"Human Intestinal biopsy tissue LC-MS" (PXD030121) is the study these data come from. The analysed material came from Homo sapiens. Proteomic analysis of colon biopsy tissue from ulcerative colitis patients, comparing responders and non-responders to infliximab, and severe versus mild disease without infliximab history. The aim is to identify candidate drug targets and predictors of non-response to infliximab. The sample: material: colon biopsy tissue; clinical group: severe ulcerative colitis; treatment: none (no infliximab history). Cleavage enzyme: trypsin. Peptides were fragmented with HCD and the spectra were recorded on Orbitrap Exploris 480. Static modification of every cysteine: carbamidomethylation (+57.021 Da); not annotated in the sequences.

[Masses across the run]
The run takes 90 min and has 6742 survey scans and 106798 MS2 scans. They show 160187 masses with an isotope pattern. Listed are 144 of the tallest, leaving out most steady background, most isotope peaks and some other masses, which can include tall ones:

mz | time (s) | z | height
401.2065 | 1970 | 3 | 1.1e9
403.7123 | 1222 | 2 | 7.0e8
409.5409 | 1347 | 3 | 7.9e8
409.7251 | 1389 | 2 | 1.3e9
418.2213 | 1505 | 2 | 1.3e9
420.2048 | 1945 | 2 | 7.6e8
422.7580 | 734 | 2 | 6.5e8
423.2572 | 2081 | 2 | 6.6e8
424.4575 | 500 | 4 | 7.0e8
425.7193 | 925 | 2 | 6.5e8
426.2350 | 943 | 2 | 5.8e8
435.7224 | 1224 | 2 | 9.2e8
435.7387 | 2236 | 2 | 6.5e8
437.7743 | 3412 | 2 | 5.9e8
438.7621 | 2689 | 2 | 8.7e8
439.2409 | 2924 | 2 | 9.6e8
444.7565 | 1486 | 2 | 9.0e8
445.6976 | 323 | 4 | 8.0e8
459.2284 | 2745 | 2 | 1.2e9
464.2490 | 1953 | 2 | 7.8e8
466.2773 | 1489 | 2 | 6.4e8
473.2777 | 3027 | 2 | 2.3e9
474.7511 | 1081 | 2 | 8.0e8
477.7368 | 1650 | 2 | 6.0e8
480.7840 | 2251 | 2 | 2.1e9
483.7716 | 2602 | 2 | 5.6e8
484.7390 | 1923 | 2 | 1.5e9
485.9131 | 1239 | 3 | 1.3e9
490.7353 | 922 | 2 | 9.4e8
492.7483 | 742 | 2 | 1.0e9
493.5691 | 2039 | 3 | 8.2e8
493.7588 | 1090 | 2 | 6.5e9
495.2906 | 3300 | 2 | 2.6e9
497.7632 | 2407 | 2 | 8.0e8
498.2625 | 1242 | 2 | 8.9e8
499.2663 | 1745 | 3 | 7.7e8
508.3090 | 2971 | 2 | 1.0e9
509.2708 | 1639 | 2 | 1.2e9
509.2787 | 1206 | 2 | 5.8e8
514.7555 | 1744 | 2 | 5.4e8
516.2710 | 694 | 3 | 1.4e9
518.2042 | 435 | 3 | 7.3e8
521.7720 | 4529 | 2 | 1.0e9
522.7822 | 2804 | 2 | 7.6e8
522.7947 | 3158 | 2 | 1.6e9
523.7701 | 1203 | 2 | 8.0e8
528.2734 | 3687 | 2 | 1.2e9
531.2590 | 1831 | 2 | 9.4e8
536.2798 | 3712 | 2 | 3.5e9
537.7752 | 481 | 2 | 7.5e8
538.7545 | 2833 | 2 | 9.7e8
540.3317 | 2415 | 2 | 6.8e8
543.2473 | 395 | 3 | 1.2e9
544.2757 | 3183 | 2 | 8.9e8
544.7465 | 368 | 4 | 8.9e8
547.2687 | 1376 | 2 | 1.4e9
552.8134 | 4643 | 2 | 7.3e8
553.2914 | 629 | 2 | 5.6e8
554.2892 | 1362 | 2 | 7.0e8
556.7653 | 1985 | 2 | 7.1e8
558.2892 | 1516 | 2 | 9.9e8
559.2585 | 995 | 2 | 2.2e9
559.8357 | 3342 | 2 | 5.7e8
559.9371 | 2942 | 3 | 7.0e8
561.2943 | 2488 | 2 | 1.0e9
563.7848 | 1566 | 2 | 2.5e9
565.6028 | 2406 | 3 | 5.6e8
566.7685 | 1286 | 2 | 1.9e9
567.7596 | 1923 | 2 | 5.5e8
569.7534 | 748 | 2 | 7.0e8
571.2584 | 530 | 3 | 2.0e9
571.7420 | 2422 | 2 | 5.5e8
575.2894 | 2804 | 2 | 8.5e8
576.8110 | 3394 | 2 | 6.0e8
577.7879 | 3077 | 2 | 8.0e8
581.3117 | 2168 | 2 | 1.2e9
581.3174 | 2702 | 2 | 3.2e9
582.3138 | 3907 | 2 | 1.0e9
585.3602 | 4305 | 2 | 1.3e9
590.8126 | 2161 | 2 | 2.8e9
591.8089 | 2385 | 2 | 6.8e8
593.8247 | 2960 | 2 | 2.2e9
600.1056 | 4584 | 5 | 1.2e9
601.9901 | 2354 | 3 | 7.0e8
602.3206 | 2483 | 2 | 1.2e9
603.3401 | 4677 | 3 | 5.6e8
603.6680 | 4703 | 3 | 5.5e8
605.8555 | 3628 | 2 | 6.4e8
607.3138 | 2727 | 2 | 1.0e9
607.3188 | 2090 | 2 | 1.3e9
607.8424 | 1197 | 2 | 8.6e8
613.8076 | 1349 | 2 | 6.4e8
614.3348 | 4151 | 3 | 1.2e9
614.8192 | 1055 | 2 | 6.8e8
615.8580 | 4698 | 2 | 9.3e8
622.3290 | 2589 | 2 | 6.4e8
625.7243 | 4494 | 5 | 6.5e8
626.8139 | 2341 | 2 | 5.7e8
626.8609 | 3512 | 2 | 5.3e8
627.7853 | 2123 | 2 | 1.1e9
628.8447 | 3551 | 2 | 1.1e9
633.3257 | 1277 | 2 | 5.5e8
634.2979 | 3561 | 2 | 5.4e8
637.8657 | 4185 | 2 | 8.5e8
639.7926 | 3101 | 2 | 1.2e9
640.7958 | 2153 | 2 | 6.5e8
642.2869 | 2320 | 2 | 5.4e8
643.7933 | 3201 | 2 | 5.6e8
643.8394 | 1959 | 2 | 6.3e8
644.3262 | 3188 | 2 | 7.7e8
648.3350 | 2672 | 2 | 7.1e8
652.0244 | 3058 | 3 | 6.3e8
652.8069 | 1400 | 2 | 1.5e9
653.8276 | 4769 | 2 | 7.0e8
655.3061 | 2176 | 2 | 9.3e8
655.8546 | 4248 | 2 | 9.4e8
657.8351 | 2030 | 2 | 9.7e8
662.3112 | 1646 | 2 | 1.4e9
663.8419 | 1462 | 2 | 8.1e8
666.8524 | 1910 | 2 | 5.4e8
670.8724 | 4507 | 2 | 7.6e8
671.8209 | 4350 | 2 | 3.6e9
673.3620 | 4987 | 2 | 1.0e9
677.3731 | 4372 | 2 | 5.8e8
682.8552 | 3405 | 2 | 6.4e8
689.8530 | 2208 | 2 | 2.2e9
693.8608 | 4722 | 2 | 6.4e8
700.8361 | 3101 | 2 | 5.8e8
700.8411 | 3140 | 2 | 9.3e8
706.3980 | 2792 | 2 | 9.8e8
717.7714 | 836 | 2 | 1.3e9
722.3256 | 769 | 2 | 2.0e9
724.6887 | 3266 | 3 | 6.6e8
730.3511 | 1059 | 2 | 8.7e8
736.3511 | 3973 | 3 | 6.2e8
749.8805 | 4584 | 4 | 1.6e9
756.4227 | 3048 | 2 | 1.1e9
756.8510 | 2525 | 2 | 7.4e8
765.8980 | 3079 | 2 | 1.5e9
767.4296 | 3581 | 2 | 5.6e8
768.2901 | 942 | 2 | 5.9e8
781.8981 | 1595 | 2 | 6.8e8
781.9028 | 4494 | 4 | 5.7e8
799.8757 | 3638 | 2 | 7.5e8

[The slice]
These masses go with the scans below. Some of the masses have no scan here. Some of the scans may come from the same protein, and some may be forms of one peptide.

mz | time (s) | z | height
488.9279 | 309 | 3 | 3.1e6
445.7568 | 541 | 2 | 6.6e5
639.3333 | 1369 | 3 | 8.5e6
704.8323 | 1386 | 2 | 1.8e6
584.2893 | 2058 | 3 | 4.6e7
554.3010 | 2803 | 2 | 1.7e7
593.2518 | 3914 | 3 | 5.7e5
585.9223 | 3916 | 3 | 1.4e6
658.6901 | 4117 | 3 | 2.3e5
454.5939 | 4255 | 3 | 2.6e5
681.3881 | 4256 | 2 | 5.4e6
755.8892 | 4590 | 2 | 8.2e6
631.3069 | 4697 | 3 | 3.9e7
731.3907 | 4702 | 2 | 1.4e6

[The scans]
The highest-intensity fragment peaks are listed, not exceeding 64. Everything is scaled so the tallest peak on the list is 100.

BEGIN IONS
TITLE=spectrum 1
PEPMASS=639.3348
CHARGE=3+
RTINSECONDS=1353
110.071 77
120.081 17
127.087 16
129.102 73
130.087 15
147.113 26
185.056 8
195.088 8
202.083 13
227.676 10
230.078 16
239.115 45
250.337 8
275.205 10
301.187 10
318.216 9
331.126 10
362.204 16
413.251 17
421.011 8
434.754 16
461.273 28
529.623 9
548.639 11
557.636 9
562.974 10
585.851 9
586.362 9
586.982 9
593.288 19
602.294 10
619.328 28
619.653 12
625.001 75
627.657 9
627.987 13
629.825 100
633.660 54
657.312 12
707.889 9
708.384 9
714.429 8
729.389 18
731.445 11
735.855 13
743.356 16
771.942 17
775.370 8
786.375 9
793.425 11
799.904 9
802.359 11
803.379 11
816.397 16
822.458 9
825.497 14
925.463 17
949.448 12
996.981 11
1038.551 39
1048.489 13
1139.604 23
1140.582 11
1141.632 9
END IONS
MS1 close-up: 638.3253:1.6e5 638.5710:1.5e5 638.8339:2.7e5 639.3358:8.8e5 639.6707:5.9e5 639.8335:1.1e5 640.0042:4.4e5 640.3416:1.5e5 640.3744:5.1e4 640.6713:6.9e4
Potential peptides: {"NDTKEDVFVHQTAIK[+43.0058]K": "probable, 90%"}
Protein: Y-box-binding protein 1 (YBX1, P67809) (or a close relative)
Fragment ions:
m/z 147.113: y1
m/z 318.216: y2
m/z 731.445: y6
m/z 434.754: y7++
m/z 729.389: y12++
m/z 230.078: b2
m/z 331.126: b3
m/z 802.359: b7
m/z 1048.489: b9
m/z 593.288: b10++
m/z 657.312: b11++
m/z 743.356: b13++
m/z 799.904: b14++
m/z 129.102: y1-H2O
m/z 130.087: y1-NH3
m/z 301.187: y2-NH3
m/z 586.362: y5-NH3
m/z 714.429: y6-NH3
m/z 202.083: a2
m/z 633.660: precursor-NH3+++
m/z 110.071: imm. H
m/z 120.081: imm. F

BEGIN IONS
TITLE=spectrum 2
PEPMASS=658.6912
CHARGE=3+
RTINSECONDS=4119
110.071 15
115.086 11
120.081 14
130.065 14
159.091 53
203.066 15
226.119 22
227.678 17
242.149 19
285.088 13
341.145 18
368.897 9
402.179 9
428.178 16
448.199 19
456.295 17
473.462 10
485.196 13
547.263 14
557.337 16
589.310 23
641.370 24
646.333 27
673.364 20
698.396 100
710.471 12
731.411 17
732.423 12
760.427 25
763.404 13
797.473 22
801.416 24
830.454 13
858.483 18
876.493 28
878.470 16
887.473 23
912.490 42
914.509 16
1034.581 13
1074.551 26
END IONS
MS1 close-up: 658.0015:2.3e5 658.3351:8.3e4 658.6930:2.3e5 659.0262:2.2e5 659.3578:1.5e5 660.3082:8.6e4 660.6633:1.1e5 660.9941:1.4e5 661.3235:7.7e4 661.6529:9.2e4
Potential peptides: {"APGHVSLTLWDVGGQAPLR": "probable, 90%"}
Protein: ADP-ribosylation factor-like protein 11 (ARL11, Q969Q4)
Fragment ions:
m/z 456.295: y4
m/z 641.370: y6
m/z 698.396: y7
m/z 797.473: y8
m/z 912.490: y9
m/z 226.119: b3
m/z 763.404: b8
m/z 876.493: b9
m/z 589.310: b11++
m/z 858.483: b9-H2O
m/z 110.071: imm. H
m/z 159.091: imm. W

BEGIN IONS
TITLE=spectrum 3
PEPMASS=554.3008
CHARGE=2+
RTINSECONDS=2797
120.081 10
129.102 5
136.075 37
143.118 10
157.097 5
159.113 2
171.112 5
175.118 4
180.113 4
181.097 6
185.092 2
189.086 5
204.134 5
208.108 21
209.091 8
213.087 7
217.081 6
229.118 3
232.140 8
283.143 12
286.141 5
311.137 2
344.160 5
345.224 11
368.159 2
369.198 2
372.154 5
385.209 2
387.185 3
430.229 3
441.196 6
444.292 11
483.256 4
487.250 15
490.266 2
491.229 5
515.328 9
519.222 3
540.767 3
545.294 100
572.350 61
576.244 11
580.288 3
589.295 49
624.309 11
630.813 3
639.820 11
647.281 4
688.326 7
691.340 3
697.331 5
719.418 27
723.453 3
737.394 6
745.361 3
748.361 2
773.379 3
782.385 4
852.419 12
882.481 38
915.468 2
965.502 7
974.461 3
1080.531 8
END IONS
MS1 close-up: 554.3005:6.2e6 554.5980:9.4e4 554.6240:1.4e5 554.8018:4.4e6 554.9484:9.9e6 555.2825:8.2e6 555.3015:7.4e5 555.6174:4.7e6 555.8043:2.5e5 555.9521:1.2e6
Potential peptides: {"QPYFGAVIGR": "secure, 99%"}
Protein: Galactose mutarotase (GALM, Q96C23)
Fragment ions:
m/z 175.118: y1
m/z 232.140: y2
m/z 345.224: y3
m/z 444.292: y4
m/z 515.328: y5
m/z 572.350: y6
m/z 719.418: y7
m/z 882.481: y8
m/z 490.266: y9++
m/z 208.108: b2-H2O
m/z 209.091: b2-NH3
m/z 372.154: b3-NH3
m/z 519.222: b4-NH3
m/z 576.244: b5-NH3
m/z 647.281: b6-NH3
m/z 745.361: b7-H2O
m/z 915.468: b9-H2O
m/z 545.294: precursor-H2O++
m/z 143.118: AV-CO internal
m/z 171.112: AV internal
m/z 283.143: YF-CO internal
m/z 311.137: YF internal
m/z 368.159: YFG internal
m/z 120.081: imm. F
m/z 136.075: imm. Y
Probable co-eluting peptide: VGIDTPDIDIHGPEGK/3 at m/z 554.95, with b2 157.097, y2 204.134, b4 385.209, y4 430.229, y5 487.250, y6 624.309, y7 737.394, y8 852.419, y9 965.502, y10 1080.531

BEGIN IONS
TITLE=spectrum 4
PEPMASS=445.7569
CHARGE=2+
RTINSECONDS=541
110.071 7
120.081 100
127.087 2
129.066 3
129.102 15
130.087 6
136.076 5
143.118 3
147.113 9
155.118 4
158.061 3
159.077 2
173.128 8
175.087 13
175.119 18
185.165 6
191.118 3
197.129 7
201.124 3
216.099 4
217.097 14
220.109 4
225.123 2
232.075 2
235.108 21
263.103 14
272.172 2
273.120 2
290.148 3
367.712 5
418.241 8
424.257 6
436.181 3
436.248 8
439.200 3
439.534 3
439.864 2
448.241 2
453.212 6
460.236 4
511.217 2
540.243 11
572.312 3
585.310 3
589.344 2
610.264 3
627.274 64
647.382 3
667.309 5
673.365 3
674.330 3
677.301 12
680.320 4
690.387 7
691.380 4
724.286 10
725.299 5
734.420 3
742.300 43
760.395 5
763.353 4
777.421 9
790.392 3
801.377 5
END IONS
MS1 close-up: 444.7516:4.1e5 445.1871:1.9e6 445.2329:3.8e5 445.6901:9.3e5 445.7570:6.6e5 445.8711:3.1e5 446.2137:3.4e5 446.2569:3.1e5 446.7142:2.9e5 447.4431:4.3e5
Potential peptides: {"ISTK[+43.0058]SVGR": "uncertain, 40%", "none of these": "uncertain, 60%"}
Protein: Protein-glutamine gamma-glutamyltransferase 2 (TGM2, P21980), if the peptide is right
Fragment ions:
m/z 175.119: y1
m/z 418.241: y4
m/z 589.344: y5
m/z 690.387: y6
m/z 777.421: y7
m/z 201.124: b2
m/z 572.312: y5-NH3
m/z 673.365: y6-NH3
m/z 760.395: y7-NH3
m/z 173.128: a2

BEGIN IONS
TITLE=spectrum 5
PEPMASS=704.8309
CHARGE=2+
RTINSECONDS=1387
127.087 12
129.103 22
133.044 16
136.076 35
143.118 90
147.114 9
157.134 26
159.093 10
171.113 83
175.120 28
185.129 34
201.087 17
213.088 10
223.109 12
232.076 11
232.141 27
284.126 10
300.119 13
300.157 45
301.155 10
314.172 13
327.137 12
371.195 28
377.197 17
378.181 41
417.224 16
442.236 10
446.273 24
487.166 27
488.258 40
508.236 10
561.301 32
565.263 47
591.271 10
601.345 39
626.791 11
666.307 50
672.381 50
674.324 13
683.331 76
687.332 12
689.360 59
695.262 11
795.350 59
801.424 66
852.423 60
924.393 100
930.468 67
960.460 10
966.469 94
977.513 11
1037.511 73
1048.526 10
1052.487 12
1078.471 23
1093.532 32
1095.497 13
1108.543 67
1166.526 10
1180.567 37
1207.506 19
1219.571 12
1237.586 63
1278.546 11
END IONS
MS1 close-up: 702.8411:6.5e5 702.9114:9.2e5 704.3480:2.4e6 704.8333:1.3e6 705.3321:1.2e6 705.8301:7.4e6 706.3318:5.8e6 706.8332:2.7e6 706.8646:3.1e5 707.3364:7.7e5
Potential peptides: {"LAEK[+43.0058]EETGMAMR": "probable, 90%"}
Protein: Protein-glutamine gamma-glutamyltransferase 2 (TGM2, P21980)
Fragment ions:
m/z 175.120: y1
m/z 377.197: y3
m/z 508.236: y4
m/z 565.263: y5
m/z 666.307: y6
m/z 795.350: y7
m/z 924.393: y8
m/z 1095.497: y9
m/z 185.129: b2
m/z 314.172: b3
m/z 1078.471: y9-NH3
m/z 1207.506: y10-NH3
m/z 1278.546: y11-NH3
m/z 157.134: a2

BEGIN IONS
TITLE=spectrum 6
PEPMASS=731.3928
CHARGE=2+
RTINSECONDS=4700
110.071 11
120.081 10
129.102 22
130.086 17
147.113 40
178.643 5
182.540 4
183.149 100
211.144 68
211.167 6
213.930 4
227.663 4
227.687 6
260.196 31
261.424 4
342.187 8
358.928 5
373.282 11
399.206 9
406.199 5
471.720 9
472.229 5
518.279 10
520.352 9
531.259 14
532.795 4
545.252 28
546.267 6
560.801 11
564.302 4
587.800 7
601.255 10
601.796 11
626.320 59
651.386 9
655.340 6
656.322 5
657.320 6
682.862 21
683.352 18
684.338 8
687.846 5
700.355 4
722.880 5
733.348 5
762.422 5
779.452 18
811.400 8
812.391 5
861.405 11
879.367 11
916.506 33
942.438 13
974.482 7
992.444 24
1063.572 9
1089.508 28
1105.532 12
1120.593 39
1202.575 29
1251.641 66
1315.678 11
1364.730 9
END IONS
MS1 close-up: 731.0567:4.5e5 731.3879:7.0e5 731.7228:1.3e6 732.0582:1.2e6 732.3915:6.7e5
Potential peptides: {"PIMGFHQMFLLK": "secure, 99%"}
Protein: Nuclear transport factor 2 (NUTF2, P61970)
Fragment ions:
m/z 147.113: y1
m/z 260.196: y2
m/z 373.282: y3
m/z 520.352: y4
m/z 651.386: y5
m/z 779.452: y6
m/z 916.506: y7
m/z 1063.572: y8
m/z 1120.593: y9
m/z 560.801: y9++
m/z 1251.641: y10
m/z 626.320: y10++
m/z 1364.730: y11
m/z 682.862: y11++
m/z 211.144: b2
m/z 342.187: b3
m/z 399.206: b4
m/z 546.267: b5
m/z 811.400: b7
m/z 406.199: b7++
m/z 942.438: b8
m/z 471.720: b8++
m/z 1089.508: b9
m/z 545.252: b9++
m/z 1202.575: b10
m/z 601.796: b10++
m/z 1315.678: b11
m/z 129.102: y1-H2O
m/z 130.086: y1-NH3
m/z 762.422: y6-NH3
m/z 183.149: a2
m/z 518.279: a5
m/z 722.880: precursor-NH3++
m/z 110.071: imm. H
m/z 120.081: imm. F

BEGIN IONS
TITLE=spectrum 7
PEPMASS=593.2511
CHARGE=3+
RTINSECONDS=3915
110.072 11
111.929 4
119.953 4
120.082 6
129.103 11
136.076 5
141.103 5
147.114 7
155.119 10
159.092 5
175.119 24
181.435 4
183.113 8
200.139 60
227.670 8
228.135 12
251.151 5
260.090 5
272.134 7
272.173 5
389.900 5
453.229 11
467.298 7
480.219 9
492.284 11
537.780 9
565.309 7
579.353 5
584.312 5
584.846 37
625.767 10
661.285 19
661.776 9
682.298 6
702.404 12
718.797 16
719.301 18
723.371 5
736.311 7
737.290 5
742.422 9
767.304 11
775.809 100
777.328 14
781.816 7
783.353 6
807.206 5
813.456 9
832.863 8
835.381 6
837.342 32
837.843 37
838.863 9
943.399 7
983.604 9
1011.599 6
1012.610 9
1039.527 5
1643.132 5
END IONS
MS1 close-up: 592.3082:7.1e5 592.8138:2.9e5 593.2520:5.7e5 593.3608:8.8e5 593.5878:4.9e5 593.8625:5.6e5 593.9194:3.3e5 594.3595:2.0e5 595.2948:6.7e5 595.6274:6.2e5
Potential peptides: unknown

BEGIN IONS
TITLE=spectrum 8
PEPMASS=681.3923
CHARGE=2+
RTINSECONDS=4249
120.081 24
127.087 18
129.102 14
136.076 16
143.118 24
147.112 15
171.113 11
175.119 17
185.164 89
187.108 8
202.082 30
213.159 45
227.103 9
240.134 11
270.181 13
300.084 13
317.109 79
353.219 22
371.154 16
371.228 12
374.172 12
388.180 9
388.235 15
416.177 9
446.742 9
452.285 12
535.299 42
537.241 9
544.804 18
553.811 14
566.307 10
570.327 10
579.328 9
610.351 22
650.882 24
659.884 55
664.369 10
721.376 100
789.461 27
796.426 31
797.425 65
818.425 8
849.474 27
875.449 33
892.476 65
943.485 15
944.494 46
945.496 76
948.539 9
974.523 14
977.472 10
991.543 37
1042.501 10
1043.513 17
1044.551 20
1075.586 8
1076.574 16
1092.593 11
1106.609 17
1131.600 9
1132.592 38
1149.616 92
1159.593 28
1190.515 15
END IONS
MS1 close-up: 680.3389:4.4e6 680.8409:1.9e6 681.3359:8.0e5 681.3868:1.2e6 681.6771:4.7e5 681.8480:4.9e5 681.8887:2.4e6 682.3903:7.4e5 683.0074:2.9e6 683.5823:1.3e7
Potential peptides: {"VLGTVK[+43.0058]WFNVR": "probable, 90%"}
Protein: Y-box-binding protein 1 (YBX1, P67809) (or a close relative)
Fragment ions:
m/z 175.119: y1
m/z 535.299: y4
m/z 721.376: y5
m/z 892.476: y6
m/z 446.742: y6++
m/z 991.543: y7
m/z 1092.593: y8
m/z 1149.616: y9
m/z 213.159: b2
m/z 270.181: b3
m/z 371.228: b4
m/z 875.449: y6-NH3
m/z 974.523: y7-NH3
m/z 1131.600: y9-H2O
m/z 1132.592: y9-NH3
m/z 566.307: y9-H2O++
m/z 353.219: b4-H2O
m/z 452.285: b5-H2O
m/z 185.164: a2
m/z 143.118: LG-CO internal
m/z 171.113: LG internal
m/z 120.081: imm. F

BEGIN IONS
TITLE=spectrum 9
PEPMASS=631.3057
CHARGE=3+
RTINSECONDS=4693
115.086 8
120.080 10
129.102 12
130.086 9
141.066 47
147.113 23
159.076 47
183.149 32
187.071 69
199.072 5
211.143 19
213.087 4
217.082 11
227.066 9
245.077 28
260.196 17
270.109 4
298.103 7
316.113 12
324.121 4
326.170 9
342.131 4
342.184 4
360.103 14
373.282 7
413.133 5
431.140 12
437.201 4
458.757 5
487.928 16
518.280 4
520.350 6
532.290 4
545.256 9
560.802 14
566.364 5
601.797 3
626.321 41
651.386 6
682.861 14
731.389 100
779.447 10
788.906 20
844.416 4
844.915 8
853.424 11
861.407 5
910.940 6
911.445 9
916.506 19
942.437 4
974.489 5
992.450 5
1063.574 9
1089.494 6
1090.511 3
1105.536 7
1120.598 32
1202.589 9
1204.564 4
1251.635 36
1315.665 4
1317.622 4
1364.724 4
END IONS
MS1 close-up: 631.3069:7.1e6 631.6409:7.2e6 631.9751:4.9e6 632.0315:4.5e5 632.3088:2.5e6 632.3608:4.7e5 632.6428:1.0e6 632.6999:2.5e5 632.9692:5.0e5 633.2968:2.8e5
Compared with scan 6, the neutral mass is about 430.12 Da heavier. Shared peaks include scan 6's y7, y8, y9, y9++, y10, y10++, y11 and y11++.
Potential peptides: {"ADEDPIMGFHQMFLLK": "secure, 99%"}
Protein: Nuclear transport factor 2 (NUTF2, P61970)
Fragment ions:
m/z 147.113: y1
m/z 260.196: y2
m/z 373.282: y3
m/z 520.350: y4
m/z 651.386: y5
m/z 779.447: y6
m/z 916.506: y7
m/z 458.757: y7++
m/z 1063.574: y8
m/z 532.290: y8++
m/z 1120.598: y9
m/z 560.802: y9++
m/z 1251.635: y10
m/z 626.321: y10++
m/z 1364.724: y11
m/z 682.861: y11++
m/z 731.389: y12++
m/z 788.906: y13++
m/z 853.424: y14++
m/z 910.940: y15++
m/z 187.071: b2
m/z 316.113: b3
m/z 431.140: b4
m/z 129.102: y1-H2O
m/z 130.086: y1-NH3
m/z 844.416: y14-H2O++
m/z 844.915: y14-NH3++
m/z 298.103: b3-H2O
m/z 413.133: b4-H2O
m/z 159.076: a2
m/z 183.149: PI-CO internal
m/z 211.143: PI internal
m/z 213.087: DP internal
m/z 217.082: DE-CO internal
m/z 227.066: DE-H2O internal
m/z 245.077: DE internal
m/z 324.121: EDP-H2O internal
m/z 326.170: DPI internal
m/z 342.131: EDP internal
m/z 342.184: PIM internal
m/z 360.103: DED internal
m/z 120.080: imm. F
m/z 911.445: y15++ isotope

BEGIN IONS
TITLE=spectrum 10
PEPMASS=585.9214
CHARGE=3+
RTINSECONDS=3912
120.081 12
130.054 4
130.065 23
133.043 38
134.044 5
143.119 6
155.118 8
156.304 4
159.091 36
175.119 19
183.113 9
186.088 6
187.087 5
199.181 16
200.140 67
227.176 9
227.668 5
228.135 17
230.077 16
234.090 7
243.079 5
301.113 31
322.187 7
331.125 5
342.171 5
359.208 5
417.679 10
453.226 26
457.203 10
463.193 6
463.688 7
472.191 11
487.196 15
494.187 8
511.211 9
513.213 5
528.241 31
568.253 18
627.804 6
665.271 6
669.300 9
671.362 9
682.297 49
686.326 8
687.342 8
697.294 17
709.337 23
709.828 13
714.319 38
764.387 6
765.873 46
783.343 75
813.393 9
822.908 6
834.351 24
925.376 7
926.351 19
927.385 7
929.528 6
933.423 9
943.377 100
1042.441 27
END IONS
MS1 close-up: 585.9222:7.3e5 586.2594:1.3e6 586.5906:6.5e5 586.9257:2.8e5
Potential peptides: {"NINDAWVCTNDMFR": "secure, 99%"}
Protein: Nuclear transport factor 2 (NUTF2, P61970)
Fragment ions:
m/z 175.119: y1
m/z 322.187: y2
m/z 453.226: y3
m/z 568.253: y4
m/z 682.297: y5
m/z 783.343: y6
m/z 943.377: y7
m/z 472.191: y7++
m/z 1042.441: y8
m/z 228.135: b2
m/z 457.203: b4
m/z 528.241: b5
m/z 714.319: b6
m/z 813.393: b7
m/z 665.271: y5-NH3
m/z 926.351: y7-NH3
m/z 513.213: y8-NH3++
m/z 511.211: b5-NH3
m/z 697.294: b6-NH3
m/z 200.140: a2
m/z 686.326: a6
m/z 230.077: ND internal
m/z 301.113: NDA internal
m/z 331.125: TND internal
m/z 487.196: NDAW internal
m/z 120.081: imm. F
m/z 133.043: imm. C(cam)
m/z 159.091: imm. W

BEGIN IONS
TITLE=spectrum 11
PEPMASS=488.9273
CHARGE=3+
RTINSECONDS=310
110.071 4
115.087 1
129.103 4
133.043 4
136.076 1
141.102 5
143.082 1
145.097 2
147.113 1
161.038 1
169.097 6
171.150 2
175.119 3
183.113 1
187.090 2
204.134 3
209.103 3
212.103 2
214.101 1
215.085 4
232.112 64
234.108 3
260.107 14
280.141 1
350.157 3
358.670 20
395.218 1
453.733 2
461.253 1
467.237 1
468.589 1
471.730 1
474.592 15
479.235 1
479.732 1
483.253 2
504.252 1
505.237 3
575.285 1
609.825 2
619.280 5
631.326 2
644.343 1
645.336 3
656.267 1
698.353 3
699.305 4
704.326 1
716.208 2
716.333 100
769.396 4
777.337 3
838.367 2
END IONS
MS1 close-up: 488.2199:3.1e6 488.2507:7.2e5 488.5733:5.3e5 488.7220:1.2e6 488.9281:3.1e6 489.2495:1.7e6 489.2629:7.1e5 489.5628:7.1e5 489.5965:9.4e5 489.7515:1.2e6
Potential peptides: no confident match

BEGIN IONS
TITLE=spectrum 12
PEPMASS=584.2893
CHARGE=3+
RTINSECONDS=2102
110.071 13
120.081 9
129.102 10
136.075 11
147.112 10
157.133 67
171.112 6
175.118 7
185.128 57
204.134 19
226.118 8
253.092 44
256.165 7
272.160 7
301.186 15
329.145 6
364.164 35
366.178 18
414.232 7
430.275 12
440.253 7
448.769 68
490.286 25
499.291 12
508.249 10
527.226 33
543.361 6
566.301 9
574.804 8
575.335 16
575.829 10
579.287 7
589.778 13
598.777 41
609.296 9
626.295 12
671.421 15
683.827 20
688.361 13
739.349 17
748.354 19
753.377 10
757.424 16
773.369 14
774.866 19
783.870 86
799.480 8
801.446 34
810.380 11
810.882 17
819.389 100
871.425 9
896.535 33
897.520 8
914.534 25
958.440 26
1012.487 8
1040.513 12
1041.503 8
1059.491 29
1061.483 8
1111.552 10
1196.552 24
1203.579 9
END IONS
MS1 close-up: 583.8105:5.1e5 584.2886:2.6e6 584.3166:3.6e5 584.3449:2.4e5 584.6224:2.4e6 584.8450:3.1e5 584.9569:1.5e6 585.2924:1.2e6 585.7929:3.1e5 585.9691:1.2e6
Potential peptides: {"ALAELGYERTPSQCR": "probable, 90%"}
Protein: Myb/SANT-like DNA-binding domain-containing protein 2 (MSANTD2, Q6P1R3)
Fragment ions:
m/z 175.118: y1
m/z 1196.552: y9
m/z 598.777: y9++
m/z 683.827: y11++
m/z 783.870: y13++
m/z 185.128: b2
m/z 256.165: b3
m/z 589.778: y9-H2O++
m/z 739.349: y12-H2O++
m/z 774.866: y13-H2O++
m/z 157.133: a2
m/z 136.075: imm. Y

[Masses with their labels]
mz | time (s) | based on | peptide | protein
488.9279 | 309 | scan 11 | unassigned | -
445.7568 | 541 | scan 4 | ISTK[+43.0058]SVGR (only a guess) | TGM2, if the peptide is right
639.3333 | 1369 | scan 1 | NDTKEDVFVHQTAIK[+43.0058]K | YBX1 (or a close relative)
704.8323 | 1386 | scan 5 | LAEK[+43.0058]EETGMAMR | TGM2
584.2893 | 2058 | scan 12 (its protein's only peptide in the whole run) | ALAELGYERTPSQCR | MSANTD2 (rests on one peptide)
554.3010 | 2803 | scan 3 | QPYFGAVIGR | GALM
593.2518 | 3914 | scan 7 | unassigned | -
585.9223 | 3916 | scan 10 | NINDAWVCTNDMFR | NUTF2
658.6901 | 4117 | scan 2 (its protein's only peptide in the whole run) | APGHVSLTLWDVGGQAPLR | ARL11 (rests on one peptide)
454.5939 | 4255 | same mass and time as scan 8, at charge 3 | VLGTVK[+43.0058]WFNVR | YBX1 (or a close relative)
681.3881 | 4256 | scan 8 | VLGTVK[+43.0058]WFNVR | YBX1 (or a close relative)
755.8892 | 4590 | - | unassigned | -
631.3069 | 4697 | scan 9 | ADEDPIMGFHQMFLLK | NUTF2
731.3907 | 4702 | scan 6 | PIMGFHQMFLLK | NUTF2

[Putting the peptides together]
- Scans 1 and 8: 2 peptides of Y-box-binding protein 1 (YBX1, P67809). These scans cover residues 59-69 and 78-93 of its 324 residues. Each could also come from a close relative.
- Scans 6, 9 and 10: 3 peptides of Nuclear transport factor 2 (NUTF2, P61970). These scans cover residues 91-120 of its 127 residues.